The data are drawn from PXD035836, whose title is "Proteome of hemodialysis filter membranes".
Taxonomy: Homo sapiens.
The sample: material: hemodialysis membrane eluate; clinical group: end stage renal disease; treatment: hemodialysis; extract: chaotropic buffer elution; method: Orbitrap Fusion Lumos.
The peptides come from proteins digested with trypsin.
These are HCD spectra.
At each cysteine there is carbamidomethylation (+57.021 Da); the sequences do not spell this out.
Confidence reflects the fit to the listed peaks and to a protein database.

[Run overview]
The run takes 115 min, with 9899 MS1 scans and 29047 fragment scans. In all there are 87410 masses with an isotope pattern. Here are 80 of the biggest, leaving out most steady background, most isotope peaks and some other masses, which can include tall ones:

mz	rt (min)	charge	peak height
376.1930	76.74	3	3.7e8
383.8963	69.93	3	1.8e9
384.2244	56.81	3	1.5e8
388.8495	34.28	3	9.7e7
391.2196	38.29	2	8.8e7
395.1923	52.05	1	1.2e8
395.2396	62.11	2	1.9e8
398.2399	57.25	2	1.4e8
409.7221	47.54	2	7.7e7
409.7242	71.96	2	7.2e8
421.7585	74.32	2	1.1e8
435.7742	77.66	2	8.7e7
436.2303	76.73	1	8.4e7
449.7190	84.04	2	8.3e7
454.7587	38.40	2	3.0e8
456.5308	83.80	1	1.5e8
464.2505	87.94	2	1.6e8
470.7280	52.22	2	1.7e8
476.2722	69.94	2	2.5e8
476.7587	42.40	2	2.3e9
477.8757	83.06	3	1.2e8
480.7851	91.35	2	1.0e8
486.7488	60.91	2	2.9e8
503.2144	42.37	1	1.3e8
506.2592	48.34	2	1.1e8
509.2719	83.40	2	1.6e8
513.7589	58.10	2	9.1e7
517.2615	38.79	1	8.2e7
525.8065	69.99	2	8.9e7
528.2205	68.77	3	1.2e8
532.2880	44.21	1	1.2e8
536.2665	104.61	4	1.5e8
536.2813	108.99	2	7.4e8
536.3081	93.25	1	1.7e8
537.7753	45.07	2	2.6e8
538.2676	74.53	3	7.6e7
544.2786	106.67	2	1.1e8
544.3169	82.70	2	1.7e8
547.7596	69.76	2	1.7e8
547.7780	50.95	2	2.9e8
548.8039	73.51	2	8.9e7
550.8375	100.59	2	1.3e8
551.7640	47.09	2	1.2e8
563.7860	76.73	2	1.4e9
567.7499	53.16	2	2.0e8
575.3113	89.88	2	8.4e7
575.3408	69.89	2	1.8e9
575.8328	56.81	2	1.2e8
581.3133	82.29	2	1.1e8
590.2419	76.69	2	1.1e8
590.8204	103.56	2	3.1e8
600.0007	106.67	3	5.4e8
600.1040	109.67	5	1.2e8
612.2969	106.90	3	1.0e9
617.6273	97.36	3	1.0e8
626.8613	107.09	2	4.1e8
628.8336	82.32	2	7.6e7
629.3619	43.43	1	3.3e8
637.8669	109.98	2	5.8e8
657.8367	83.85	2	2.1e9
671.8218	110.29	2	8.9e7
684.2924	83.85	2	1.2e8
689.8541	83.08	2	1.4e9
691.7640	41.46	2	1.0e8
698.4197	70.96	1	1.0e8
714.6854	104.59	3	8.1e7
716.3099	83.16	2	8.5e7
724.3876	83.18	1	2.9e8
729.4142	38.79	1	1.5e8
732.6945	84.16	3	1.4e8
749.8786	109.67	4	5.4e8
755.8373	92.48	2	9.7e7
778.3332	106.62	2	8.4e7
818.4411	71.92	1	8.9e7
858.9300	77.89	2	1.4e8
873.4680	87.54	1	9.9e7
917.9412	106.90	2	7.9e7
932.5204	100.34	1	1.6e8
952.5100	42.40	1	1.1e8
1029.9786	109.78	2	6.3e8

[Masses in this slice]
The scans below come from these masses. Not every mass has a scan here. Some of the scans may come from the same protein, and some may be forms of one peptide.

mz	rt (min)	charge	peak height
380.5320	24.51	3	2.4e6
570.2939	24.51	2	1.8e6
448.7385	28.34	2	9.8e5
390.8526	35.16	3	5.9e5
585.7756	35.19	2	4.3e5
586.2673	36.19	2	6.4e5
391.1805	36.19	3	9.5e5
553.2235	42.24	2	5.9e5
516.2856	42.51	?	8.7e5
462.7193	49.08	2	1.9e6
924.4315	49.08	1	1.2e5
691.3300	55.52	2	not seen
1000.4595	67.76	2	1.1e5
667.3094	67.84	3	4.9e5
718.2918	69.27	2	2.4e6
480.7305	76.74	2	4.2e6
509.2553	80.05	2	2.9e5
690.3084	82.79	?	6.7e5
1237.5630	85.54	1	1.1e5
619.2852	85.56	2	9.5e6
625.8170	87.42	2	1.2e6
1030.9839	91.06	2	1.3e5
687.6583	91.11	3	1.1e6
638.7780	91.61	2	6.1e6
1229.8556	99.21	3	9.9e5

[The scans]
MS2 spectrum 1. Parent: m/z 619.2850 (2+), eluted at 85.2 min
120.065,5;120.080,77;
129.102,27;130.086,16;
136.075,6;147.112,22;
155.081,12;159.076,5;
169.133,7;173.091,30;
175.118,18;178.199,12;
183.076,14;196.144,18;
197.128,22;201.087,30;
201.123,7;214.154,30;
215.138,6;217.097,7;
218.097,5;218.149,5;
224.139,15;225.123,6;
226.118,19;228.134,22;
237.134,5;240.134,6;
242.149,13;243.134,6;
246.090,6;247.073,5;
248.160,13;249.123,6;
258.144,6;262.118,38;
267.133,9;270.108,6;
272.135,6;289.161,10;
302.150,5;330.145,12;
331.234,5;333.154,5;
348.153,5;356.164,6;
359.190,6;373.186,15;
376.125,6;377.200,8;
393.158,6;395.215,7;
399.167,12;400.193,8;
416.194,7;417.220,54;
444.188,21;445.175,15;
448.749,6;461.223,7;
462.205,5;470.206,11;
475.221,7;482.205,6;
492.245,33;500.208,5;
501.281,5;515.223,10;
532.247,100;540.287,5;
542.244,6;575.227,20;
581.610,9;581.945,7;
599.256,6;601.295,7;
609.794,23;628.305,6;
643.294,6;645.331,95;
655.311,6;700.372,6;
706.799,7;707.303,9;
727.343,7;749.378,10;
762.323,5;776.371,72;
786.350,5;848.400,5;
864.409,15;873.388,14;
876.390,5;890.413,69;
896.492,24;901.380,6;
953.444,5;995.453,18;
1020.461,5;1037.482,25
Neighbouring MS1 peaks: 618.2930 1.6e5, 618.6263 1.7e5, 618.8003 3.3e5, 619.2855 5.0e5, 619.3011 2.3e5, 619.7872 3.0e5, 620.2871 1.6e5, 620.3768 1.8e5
Possible identities:
1) EAFNMIDQNR: confident, 99%
Assignments: imm F (120.080) | a2 (173.091) | y1 (175.118) | b2-H2O (183.076) | b2 (201.087) | internal NM-CO (218.097) | internal NM (246.090) | internal FN (262.118) | y2-NH3 (272.135) | y2 (289.161) | b3-H2O (330.145) | internal AFN (333.154) | b3 (348.153) | internal FNM (393.158) | y3-NH3 (400.193) | y3 (417.220) | b4-H2O (444.188) | b4-NH3 (445.175) | y4-NH3 (515.223) | y4 (532.247) | b5-H2O (575.227) | y5-NH3 (628.305) | y5 (645.331) | y6 (776.371) | y7-NH3 (873.388) | y7 (890.413) | y8-NH3 (1020.461) | y8 (1037.482)

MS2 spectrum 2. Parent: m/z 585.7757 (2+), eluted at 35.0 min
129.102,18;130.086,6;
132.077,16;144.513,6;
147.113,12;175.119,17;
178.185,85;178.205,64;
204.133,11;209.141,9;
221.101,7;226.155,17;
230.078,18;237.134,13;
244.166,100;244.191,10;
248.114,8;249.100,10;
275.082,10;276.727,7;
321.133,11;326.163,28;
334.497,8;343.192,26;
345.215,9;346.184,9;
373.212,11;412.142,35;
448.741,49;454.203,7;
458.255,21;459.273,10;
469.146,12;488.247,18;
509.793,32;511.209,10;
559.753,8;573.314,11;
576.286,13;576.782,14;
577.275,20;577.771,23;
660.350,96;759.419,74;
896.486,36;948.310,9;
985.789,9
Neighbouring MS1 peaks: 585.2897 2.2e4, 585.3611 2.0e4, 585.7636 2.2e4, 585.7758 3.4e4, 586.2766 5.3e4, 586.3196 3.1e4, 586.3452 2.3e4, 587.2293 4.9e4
Possible identities:
1) NCHVSNLNGR: confident, 99%
Assignments: y1 (175.119) | b2 (275.082) | y3 (346.184) | b3 (412.142) | y8++ (448.741) | y4 (459.273) | b4 (511.209) | y5 (573.314) | p-H2O++ (576.782) | p-NH3++ (577.275) | p-NH3++ isotope (577.771) | y6 (660.350) | y7 (759.419) | y8 (896.486)

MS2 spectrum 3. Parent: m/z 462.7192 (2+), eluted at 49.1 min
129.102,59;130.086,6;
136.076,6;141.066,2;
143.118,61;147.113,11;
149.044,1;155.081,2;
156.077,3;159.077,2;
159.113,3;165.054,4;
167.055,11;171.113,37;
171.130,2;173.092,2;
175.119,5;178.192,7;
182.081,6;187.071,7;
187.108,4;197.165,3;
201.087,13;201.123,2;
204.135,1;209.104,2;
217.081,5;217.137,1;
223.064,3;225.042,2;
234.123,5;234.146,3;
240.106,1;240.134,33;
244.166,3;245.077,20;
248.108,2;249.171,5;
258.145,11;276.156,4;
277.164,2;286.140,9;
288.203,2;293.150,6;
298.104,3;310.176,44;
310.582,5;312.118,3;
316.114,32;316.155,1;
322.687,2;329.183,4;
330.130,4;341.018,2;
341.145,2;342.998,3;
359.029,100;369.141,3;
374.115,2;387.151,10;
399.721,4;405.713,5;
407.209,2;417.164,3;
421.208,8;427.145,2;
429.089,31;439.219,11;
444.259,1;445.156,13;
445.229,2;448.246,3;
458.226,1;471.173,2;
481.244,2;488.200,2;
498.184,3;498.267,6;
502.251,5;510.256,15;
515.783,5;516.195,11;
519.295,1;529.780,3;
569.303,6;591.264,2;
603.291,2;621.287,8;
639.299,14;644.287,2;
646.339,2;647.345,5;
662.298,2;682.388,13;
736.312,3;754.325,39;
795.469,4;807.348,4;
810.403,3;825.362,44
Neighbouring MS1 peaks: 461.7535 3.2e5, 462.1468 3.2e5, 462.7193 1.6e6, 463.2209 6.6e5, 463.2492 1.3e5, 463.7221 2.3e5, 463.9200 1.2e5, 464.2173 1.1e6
Possible identities:
1) VADEAEKY: confident, 99%
Assignments: imm Y (136.076) | a2 (143.118) | b2 (171.113) | y1 (182.081) | a3 (258.145) | b3 (286.140) | y2-NH3 (293.150) | internal ADE-H2O (298.104) | y2 (310.176) | internal EAE-H2O (312.118) | internal ADE (316.114) | internal AEK (329.183) | internal EAE (330.130) | internal ADEA (387.151) | y3-H2O (421.208) | y3 (439.219) | internal DEAE (445.156) | internal EAEK (458.226) | y4 (510.256) | y5-H2O (621.287) | y5 (639.299) | y6-H2O (736.312) | y6 (754.325) | y7-H2O (807.348) | y7 (825.362)

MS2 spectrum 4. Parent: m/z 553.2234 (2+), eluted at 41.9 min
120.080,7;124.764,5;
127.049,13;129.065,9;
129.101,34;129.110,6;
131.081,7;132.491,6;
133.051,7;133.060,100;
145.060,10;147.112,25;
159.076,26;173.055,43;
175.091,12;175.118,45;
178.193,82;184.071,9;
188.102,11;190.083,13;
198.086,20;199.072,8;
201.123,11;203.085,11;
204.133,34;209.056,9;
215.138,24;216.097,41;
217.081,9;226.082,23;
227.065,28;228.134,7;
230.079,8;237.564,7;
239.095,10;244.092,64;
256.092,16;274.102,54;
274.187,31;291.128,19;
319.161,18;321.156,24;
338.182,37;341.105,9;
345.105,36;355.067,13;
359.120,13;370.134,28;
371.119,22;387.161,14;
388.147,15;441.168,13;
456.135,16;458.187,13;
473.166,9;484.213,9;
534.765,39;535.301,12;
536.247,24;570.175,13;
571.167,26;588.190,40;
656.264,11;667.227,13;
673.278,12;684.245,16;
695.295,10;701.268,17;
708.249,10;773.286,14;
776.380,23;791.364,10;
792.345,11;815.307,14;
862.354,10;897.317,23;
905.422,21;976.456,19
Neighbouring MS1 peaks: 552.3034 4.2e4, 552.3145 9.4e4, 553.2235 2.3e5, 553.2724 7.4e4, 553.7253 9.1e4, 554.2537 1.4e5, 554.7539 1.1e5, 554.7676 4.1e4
Possible identities:
1) DQDNDLNTGN: confident, 99%
Assignments: y1 (133.060) | y2-NH3 (173.055) | y2 (190.083) | a2 (216.097) | b2-H2O (226.082) | b2-NH3 (227.065) | b2 (244.092) | y3-NH3 (274.102) | y3 (291.128) | b3-H2O (341.105) | internal DND (345.105) | b3 (359.120) | y4-H2O (387.161) | y4-NH3 (388.147) | b4-NH3 (456.135) | internal DNDL (458.187) | b4 (473.166) | b5-H2O (570.175) | b5-NH3 (571.167) | b5 (588.190) | a6 (673.278) | b6-NH3 (684.245) | b6 (701.268) | b7 (815.307) | y8 (862.354)

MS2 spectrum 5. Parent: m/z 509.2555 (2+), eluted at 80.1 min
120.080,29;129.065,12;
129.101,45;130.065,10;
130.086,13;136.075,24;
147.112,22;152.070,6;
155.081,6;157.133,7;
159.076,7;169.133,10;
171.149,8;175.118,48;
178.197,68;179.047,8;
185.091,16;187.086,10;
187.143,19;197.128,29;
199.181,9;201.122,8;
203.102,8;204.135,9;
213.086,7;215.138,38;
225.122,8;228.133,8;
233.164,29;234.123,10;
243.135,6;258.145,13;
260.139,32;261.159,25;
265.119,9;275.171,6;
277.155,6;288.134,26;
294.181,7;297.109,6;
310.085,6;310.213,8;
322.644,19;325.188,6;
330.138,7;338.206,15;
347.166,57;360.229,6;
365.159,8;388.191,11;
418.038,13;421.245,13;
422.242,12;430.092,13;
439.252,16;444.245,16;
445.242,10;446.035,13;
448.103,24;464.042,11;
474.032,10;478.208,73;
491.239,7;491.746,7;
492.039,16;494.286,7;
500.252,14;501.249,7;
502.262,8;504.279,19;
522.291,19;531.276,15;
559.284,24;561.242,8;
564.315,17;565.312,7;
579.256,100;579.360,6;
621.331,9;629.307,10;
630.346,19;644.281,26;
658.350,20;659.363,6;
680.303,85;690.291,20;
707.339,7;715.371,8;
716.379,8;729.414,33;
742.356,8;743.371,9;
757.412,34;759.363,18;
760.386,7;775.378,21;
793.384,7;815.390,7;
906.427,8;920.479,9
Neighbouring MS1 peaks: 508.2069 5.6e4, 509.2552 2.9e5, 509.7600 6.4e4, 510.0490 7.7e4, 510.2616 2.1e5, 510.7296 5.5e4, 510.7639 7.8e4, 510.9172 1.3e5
Possible identities:
1) (pyro)-ELLTTMGDR: likely, 75%
Assignments: y1 (175.118) | a2 (197.128) | b2 (225.122) | a3 (310.213) | y3-NH3 (330.138) | b3 (338.206) | y3 (347.166) | y7-H2O++ (388.191) | b4-H2O (421.245) | b4 (439.252) | y4 (478.208) | p-H2O++ (500.252) | b5-H2O (522.291) | y5-H2O (561.242) | y5 (579.256) | y6 (680.303) | y7-H2O (775.378) | y7 (793.384)

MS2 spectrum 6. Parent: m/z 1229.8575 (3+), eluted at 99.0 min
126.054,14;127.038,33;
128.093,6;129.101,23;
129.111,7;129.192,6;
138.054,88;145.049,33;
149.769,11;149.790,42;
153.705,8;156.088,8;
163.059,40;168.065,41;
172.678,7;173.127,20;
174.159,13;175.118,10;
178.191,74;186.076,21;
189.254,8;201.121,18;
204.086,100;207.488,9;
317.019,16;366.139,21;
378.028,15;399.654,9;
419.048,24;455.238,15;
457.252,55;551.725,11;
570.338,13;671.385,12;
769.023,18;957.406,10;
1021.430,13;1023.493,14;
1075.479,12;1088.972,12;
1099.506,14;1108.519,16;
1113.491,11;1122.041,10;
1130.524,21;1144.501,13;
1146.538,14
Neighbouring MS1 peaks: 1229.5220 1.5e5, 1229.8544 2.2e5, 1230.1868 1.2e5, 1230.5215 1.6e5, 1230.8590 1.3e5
Possible identities: no reliable match

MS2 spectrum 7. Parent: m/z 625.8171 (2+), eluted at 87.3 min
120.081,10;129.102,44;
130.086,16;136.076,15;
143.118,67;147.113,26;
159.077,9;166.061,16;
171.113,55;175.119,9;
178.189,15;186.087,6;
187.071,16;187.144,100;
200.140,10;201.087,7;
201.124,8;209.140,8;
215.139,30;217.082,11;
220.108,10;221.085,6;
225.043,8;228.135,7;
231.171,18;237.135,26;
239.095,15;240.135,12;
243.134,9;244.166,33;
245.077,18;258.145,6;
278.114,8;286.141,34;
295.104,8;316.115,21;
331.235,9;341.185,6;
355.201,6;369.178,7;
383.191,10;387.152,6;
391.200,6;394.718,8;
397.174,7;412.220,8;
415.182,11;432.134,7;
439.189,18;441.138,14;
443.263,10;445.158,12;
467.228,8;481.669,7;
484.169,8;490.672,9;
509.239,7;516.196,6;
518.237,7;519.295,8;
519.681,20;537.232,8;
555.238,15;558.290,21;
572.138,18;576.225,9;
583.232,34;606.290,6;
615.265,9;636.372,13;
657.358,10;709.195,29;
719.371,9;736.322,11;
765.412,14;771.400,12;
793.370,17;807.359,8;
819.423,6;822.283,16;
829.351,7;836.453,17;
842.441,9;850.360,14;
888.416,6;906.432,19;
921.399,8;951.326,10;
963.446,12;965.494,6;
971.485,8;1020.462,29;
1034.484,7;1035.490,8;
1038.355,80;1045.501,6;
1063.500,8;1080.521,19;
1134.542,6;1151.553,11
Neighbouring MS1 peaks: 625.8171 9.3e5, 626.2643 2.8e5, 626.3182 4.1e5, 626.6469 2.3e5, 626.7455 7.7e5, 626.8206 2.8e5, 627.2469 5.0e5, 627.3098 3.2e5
Relative to scan 3, the neutral mass is about 326.20 Da heavier. Recurring here: that scan's b2 and b3. Shifted by that mass: scan 3's y2 to 636.372 (y5 here), y3 to 765.412 (y6 here), y4 to 836.453 (y7 here), y5 to 965.494 (y8 here), y6 to 1080.521 (y9 here).
Possible identities:
1) VADEAEKYNLV: confident, 99%
Assignments: imm Y (136.076) | a2 (143.118) | b2 (171.113) | y2 (231.171) | a3 (258.145) | b3 (286.141) | internal ADE (316.115) | internal ADEA (387.152) | internal YNL (391.200) | b4-H2O (397.174) | b4 (415.182) | internal DEAE (445.158) | internal KYNL (519.295) | b6 (615.265) | y5 (636.372) | y6 (765.412) | y7-NH3 (819.423) | y7 (836.453) | b8-H2O (888.416) | b8 (906.432) | y8 (965.494) | b9 (1020.462) | y9-NH3 (1063.500) | y9 (1080.521) | y10-NH3 (1134.542) | y10 (1151.553)

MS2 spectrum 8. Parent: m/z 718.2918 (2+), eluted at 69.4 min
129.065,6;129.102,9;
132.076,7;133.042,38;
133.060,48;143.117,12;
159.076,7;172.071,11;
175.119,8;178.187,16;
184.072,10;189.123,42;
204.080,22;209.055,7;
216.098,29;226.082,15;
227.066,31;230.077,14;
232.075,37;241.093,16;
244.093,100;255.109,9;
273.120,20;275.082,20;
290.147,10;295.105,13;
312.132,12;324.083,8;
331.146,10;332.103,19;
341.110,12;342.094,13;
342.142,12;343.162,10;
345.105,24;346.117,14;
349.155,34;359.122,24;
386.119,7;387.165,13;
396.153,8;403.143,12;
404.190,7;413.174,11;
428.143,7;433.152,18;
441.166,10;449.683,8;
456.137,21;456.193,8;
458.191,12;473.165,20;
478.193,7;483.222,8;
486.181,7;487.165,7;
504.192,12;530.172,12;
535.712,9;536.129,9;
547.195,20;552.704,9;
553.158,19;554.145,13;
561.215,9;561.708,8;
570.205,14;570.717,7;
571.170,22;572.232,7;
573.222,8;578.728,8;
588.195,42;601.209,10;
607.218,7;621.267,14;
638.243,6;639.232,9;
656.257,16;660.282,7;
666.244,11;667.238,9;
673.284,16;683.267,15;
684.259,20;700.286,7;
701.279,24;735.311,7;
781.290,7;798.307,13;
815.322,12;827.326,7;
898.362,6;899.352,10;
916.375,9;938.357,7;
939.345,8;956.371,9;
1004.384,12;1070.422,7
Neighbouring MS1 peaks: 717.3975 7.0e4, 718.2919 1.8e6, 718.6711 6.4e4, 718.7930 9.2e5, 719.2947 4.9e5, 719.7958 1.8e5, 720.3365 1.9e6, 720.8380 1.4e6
Relative to scan 4, the neutral mass is about 330.14 Da heavier. Recurring here: that scan's b2, b3, b4, b5, b6 and b7. Shifted by that mass: that scan's y3 to 621.267 (y6 here).
Possible identities:
1) DQDNDLNTGNCAV: confident, 98%
Assignments: imm C(cam) (133.042) | y2 (189.123) | a2 (216.098) | b2-H2O (226.082) | b2-NH3 (227.066) | b2 (244.093) | internal NTG-H2O (255.109) | internal NTG (273.120) | y3-H2O (331.146) | internal GNC (332.103) | b3-H2O (341.110) | b3-NH3 (342.094) | internal NDL (343.162) | internal DND (345.105) | internal NCA (346.117) | y3 (349.155) | b3 (359.122) | internal NTGN (387.165) | internal GNCA (403.143) | internal TGNC (433.152) | b4-NH3 (456.137) | internal DNDL (458.191) | b4 (473.165) | b5-NH3 (571.170) | b5 (588.195) | y6 (621.267) | a6 (673.284) | b6-H2O (683.267) | b6-NH3 (684.259) | b6 (701.279) | y7 (735.311) | b7 (815.322) | b8-H2O (898.362) | b8-NH3 (899.352) | b8 (916.375) | b9-NH3 (956.371) | b10-NH3 (1070.422)

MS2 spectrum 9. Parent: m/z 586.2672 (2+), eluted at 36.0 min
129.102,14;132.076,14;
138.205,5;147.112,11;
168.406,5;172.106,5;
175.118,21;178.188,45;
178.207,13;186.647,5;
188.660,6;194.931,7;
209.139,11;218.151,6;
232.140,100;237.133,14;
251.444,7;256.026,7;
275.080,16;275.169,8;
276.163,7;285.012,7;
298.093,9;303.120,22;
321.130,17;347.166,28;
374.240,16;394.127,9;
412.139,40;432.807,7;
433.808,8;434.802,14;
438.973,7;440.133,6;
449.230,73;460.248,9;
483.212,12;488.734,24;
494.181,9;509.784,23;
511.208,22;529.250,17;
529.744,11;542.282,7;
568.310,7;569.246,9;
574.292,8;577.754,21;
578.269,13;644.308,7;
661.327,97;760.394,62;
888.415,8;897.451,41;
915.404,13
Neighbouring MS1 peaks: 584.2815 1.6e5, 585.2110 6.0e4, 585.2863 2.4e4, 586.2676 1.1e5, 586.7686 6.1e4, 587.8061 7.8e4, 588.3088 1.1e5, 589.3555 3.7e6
Compared with scan 2, the neutral mass is about 0.98 Da heavier. Shared peaks include that scan's b2, b3, b4 and y1. Shifted by that mass: scan 2's y3 to 347.166, y4 to 460.248, y5 to 574.292, y6 to 661.327, y7 to 760.394.
Possible identities:
1) NCHVSNLN(deam)GR: confident, 99%
Assignments: y1 (175.118) | internal HV-CO (209.139) | y2 (232.140) | internal HV (237.133) | b2 (275.080) | y3 (347.166) | b3-H2O (394.127) | b3 (412.139) | y8++ (449.230) | y4 (460.248) | a4 (483.212) | b4-NH3 (494.181) | b4 (511.208) | y9++ (529.250) | y5 (574.292) | p-NH3++ (577.754) | y6 (661.327) | y7 (760.394) | y8 (897.451)

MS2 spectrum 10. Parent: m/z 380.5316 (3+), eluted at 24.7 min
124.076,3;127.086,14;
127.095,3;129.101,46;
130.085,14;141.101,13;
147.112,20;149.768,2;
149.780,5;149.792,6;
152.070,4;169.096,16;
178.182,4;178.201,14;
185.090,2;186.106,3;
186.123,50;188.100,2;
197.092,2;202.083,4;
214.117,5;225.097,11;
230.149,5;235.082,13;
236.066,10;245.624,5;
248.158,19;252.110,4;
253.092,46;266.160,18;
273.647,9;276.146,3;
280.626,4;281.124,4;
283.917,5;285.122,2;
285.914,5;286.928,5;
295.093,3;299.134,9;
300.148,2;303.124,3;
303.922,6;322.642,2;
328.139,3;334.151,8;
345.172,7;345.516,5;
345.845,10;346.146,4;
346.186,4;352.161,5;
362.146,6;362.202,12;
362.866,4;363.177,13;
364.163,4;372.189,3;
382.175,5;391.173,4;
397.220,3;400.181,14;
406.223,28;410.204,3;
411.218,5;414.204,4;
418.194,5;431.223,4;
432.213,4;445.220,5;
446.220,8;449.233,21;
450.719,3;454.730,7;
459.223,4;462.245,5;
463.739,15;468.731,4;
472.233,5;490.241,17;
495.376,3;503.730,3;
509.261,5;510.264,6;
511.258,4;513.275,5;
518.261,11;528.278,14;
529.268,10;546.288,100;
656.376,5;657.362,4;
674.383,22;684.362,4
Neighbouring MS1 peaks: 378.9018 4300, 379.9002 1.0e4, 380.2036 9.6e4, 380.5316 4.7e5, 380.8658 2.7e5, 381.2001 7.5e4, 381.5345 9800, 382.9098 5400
Possible identities:
1) NVDHKPSNTK: confident, 99%
Assignments: y1-H2O (129.101) | y1-NH3 (130.085) | y1 (147.112) | internal PS (185.090) | a2 (186.123) | b2-NH3 (197.092) | internal SN (202.083) | b2 (214.117) | b4-NH3++ (225.097) | y2-H2O (230.149) | y2 (248.158) | internal DH (253.092) | internal HK (266.160) | y5++ (273.647) | internal PSN-H2O (281.124) | internal PSN (299.134) | y3-NH3 (345.172) | b6++ (346.186) | internal VDH (352.161) | y3 (362.202) | y7-H2O++ (397.220) | internal PSNT (400.181) | y7++ (406.223) | y4-H2O (431.223) | y4-NH3 (432.213) | y4 (449.233) | y8-H2O++ (454.730) | y8++ (463.739) | y9++ (513.275) | y5-H2O (528.278) | y5-NH3 (529.268) | y5 (546.288) | y6-H2O (656.376) | y6-NH3 (657.362) | y6 (674.383)

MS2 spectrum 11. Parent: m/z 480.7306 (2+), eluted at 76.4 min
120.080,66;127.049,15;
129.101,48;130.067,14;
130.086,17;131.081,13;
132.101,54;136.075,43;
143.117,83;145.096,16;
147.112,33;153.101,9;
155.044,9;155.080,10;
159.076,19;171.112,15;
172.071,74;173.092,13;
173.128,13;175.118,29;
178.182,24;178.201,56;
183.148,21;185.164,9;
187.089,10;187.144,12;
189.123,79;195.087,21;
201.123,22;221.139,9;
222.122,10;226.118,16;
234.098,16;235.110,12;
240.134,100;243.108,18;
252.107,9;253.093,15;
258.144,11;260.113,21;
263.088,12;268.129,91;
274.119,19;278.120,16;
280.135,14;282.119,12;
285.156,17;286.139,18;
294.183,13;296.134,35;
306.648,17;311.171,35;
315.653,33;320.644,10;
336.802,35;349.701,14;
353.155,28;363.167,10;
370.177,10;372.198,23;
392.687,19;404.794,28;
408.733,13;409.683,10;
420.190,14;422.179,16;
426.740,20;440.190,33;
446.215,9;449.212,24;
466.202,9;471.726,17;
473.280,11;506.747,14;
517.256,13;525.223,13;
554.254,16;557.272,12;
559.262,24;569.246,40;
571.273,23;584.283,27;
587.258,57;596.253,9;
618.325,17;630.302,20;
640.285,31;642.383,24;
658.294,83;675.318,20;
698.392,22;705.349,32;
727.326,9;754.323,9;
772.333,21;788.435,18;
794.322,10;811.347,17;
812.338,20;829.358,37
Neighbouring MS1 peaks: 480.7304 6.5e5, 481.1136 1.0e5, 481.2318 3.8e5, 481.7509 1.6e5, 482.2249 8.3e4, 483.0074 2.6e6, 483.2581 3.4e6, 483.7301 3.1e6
Possible identities:
1) GTHGSFANGI: confident, 99%
Assignments: imm F (120.080) | a2 (131.081) | y1 (132.101) | b2 (159.076) | y2-H2O (171.112) | y2 (189.123) | internal ANG (243.108) | b3-H2O (278.120) | internal HGS (282.119) | y3-H2O (285.156) | y3-NH3 (286.139) | b3 (296.134) | b7-H2O++ (320.644) | b4 (353.155) | internal GSFA (363.167) | y8-H2O++ (392.687) | b5-H2O (422.179) | b5 (440.190) | p-H2O++ (471.726) | a6 (559.262) | b6-H2O (569.246) | b6 (587.258) | b7-H2O (640.285) | b7 (658.294) | b8-H2O (754.323) | b8 (772.333) | b9-H2O (811.347) | b9-NH3 (812.338) | b9 (829.358)

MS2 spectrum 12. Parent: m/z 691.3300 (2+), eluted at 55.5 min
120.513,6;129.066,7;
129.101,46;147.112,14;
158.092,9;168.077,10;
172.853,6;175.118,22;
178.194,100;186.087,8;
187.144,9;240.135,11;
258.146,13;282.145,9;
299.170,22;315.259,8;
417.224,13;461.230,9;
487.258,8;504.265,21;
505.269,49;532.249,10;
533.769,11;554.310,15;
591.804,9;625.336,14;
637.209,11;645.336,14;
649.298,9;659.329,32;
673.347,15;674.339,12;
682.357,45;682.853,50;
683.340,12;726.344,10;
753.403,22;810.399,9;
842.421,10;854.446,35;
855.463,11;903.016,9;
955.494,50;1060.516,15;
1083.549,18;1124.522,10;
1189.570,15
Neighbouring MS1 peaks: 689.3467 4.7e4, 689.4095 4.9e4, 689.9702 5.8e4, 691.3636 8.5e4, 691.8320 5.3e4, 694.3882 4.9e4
Relative to scan 1, the neutral mass is about 144.09 Da heavier. Recurring here: scan 1's y1, y3, y4 and y5.
Possible identities:
1) KEAFNM(ox)IDQNR: probable, 90%
Assignments: y1-NH3 (158.092) | y1 (175.118) | b2-H2O (240.135) | b2 (258.146) | y3 (417.224) | y4 (532.249) | y5 (645.336) | y7-CH4SO (842.421) | y9-CH4SO (1060.516) | y9 (1124.522) | y10-CH4SO (1189.570)

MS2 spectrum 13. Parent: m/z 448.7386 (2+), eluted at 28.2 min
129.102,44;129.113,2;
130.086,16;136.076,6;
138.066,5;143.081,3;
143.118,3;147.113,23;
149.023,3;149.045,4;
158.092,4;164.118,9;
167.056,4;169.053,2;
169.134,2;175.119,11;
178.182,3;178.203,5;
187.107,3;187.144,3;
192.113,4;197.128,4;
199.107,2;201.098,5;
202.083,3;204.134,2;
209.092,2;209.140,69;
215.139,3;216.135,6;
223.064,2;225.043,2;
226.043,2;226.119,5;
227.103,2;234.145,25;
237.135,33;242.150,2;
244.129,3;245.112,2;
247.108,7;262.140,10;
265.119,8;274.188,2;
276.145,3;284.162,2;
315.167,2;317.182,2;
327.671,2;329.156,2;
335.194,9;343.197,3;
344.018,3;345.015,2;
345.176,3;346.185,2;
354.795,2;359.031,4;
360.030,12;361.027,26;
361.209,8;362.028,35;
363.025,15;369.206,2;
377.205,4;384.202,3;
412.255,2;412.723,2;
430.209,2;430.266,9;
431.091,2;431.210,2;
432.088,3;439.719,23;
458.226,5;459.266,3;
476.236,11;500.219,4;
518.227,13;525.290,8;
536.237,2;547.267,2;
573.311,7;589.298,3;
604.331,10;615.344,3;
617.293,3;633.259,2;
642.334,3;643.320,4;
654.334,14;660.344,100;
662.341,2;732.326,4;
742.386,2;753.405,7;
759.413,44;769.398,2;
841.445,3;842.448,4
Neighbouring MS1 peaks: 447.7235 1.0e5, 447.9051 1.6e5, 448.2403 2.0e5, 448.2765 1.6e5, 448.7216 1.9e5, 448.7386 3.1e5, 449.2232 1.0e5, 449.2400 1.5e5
Against scan 2, the neutral mass is about 274.07 Da lighter. The peaks in common include that scan's y1, y3, y4, y5, y6 and y7. Moved by the same mass: that scan's b4 to 237.135 (b2 here).
Possible identities:
1) HVSNLNGR: confident, 99%
Assignments: imm R (129.113) | y1-NH3 (158.092) | y1 (175.119) | a2 (209.140) | b2 (237.135) | internal SNL (315.167) | y3-NH3 (329.156) | y3 (346.185) | y4 (459.266) | y5 (573.311) | y6-H2O (642.334) | y6-NH3 (643.320) | y6 (660.344) | y7-NH3 (742.386) | y7 (759.413)

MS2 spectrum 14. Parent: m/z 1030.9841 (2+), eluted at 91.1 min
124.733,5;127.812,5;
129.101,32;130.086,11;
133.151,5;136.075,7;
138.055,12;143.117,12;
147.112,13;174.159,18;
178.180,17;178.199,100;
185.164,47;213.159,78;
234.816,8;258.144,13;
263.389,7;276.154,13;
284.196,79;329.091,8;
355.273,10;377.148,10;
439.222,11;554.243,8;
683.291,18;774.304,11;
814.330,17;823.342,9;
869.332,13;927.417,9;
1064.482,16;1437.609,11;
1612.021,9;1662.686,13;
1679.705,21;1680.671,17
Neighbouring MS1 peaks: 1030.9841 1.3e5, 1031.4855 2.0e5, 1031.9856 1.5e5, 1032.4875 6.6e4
Possible identities:
1) VLAVNQENEHLMEDYEK: confident, 99%
Assignments: y1-H2O (129.101) | y1-NH3 (130.086) | imm Y (136.075) | y1 (147.112) | a2 (185.164) | b2 (213.159) | y2-H2O (258.144) | y2 (276.154) | b3 (284.196) | y3 (439.222) | y4 (554.243) | y5 (683.291) | y6 (814.330) | y7 (927.417) | y8 (1064.482)

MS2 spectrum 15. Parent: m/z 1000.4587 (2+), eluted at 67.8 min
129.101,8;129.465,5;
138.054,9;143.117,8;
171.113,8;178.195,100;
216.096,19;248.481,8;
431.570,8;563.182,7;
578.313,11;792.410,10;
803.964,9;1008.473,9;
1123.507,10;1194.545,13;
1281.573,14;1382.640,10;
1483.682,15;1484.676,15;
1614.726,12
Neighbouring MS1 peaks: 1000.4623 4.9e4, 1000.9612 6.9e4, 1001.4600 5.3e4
Possible identities:
1) GLSQMTTSADTDVDTSKDK: confident, 99%
Assignments: y1-H2O (129.101) | a2 (143.117) | b2 (171.113) | y5 (578.313) | y7 (792.410) | y9 (1008.473) | y10 (1123.507) | y11 (1194.545) | y12 (1281.573) | y13 (1382.640) | y14 (1483.682) | y14 isotope (1484.676) | y15 (1614.726)

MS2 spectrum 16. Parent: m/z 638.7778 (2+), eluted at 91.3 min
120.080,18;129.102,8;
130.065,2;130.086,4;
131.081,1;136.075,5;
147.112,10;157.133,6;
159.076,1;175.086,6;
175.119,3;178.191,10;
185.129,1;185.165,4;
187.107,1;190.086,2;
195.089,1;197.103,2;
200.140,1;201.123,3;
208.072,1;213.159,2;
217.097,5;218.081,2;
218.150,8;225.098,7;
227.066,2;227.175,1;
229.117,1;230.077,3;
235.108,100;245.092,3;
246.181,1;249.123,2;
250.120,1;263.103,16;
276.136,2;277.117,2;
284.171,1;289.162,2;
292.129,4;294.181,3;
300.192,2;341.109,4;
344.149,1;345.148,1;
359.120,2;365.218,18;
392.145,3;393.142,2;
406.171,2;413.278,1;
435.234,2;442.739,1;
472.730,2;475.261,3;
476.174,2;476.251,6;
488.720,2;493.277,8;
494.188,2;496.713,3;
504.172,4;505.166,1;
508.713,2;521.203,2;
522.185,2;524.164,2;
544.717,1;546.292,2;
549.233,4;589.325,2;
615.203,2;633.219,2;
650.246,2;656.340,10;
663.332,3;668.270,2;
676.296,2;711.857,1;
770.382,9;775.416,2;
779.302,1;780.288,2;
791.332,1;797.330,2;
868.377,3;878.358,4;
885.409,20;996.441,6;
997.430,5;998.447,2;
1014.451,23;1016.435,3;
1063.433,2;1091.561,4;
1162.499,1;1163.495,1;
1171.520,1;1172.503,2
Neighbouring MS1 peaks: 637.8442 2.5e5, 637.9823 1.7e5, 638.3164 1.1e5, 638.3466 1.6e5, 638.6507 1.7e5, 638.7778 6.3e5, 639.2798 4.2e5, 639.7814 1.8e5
Possible identities:
1) DFEDNYQFAK: confident, 99%
Assignments: imm F (120.080) | y1-H2O (129.102) | y1-NH3 (130.086) | imm Y (136.075) | y1 (147.112) | y2-H2O (200.140) | y2-NH3 (201.123) | y2 (218.150) | internal DN (230.077) | a2 (235.108) | b2-H2O (245.092) | internal FE-CO (249.123) | b2 (263.103) | internal QF (276.136) | internal FE (277.117) | internal YQ (292.129) | internal EDN-H2O (341.109) | internal EDN (359.120) | y3 (365.218) | b3 (392.145) | internal DNY (393.142) | internal NYQ (406.171) | y4-NH3 (476.251) | y4 (493.277) | internal EDNY (522.185) | y5 (656.340) | y6 (770.382) | y7-NH3 (868.377) | y7 (885.409) | y8-H2O (996.441) | y8-NH3 (997.430) | y8 (1014.451)

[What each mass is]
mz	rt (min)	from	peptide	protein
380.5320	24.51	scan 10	NVDHKPSNTK	IGHG4 (or a close relative)
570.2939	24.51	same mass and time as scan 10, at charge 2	NVDHKPSNTK	IGHG4 (or a close relative)
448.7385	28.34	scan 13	HVSNLNGR	FCN2
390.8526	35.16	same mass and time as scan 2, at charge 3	NCHVSNLNGR	FCN2
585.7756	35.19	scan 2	NCHVSNLNGR	FCN2
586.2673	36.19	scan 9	NCHVSNLN(deam)GR	FCN2
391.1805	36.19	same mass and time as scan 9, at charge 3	NCHVSNLN(deam)GR	FCN2
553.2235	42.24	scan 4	DQDNDLNTGN	FCN2
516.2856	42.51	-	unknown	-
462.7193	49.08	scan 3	VADEAEKY	FCN2 (or a close relative)
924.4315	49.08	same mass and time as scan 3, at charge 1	VADEAEKY	FCN2 (or a close relative)
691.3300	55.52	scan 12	KEAFNM(ox)IDQNR	MYL9 (or a close relative)
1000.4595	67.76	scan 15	GLSQMTTSADTDVDTSKDK	ADD2
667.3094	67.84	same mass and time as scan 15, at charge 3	GLSQMTTSADTDVDTSKDK	ADD2
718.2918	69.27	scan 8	DQDNDLNTGNCAV	FCN2
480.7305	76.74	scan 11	GTHGSFANGI	FCN2
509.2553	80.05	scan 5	(pyro)-ELLTTMGDR (uncertain)	MYL9 (or a close relative), if the peptide is right
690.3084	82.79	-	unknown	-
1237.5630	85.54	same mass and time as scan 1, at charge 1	EAFNMIDQNR	MYL9 (or a close relative)
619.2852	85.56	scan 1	EAFNMIDQNR	MYL9 (or a close relative)
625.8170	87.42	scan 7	VADEAEKYNLV	FCN2
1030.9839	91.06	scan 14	VLAVNQENEHLMEDYEK	ACTN4
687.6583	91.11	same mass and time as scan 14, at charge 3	VLAVNQENEHLMEDYEK	ACTN4
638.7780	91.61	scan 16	DFEDNYQFAK	FCN2
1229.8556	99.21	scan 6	unknown	-

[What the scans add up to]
- Scans 1 and 12: 2 peptides of Myosin regulatory light polypeptide 9 (MYL9, P24844). These scans cover residues 35-45 of its 172 residues. Each could also come from a close relative. Scan 5 may belong here too.
- Scans 2, 3, 4, 7, 8, 9, 11, 13 and 16: 8 peptides of Ficolin-2 (FCN2, Q15485). These scans cover residues 197-206, 212-222, 247-259, 269-278 and 282-291 of its 313 residues. 1 of the peptides could also come from a close relative.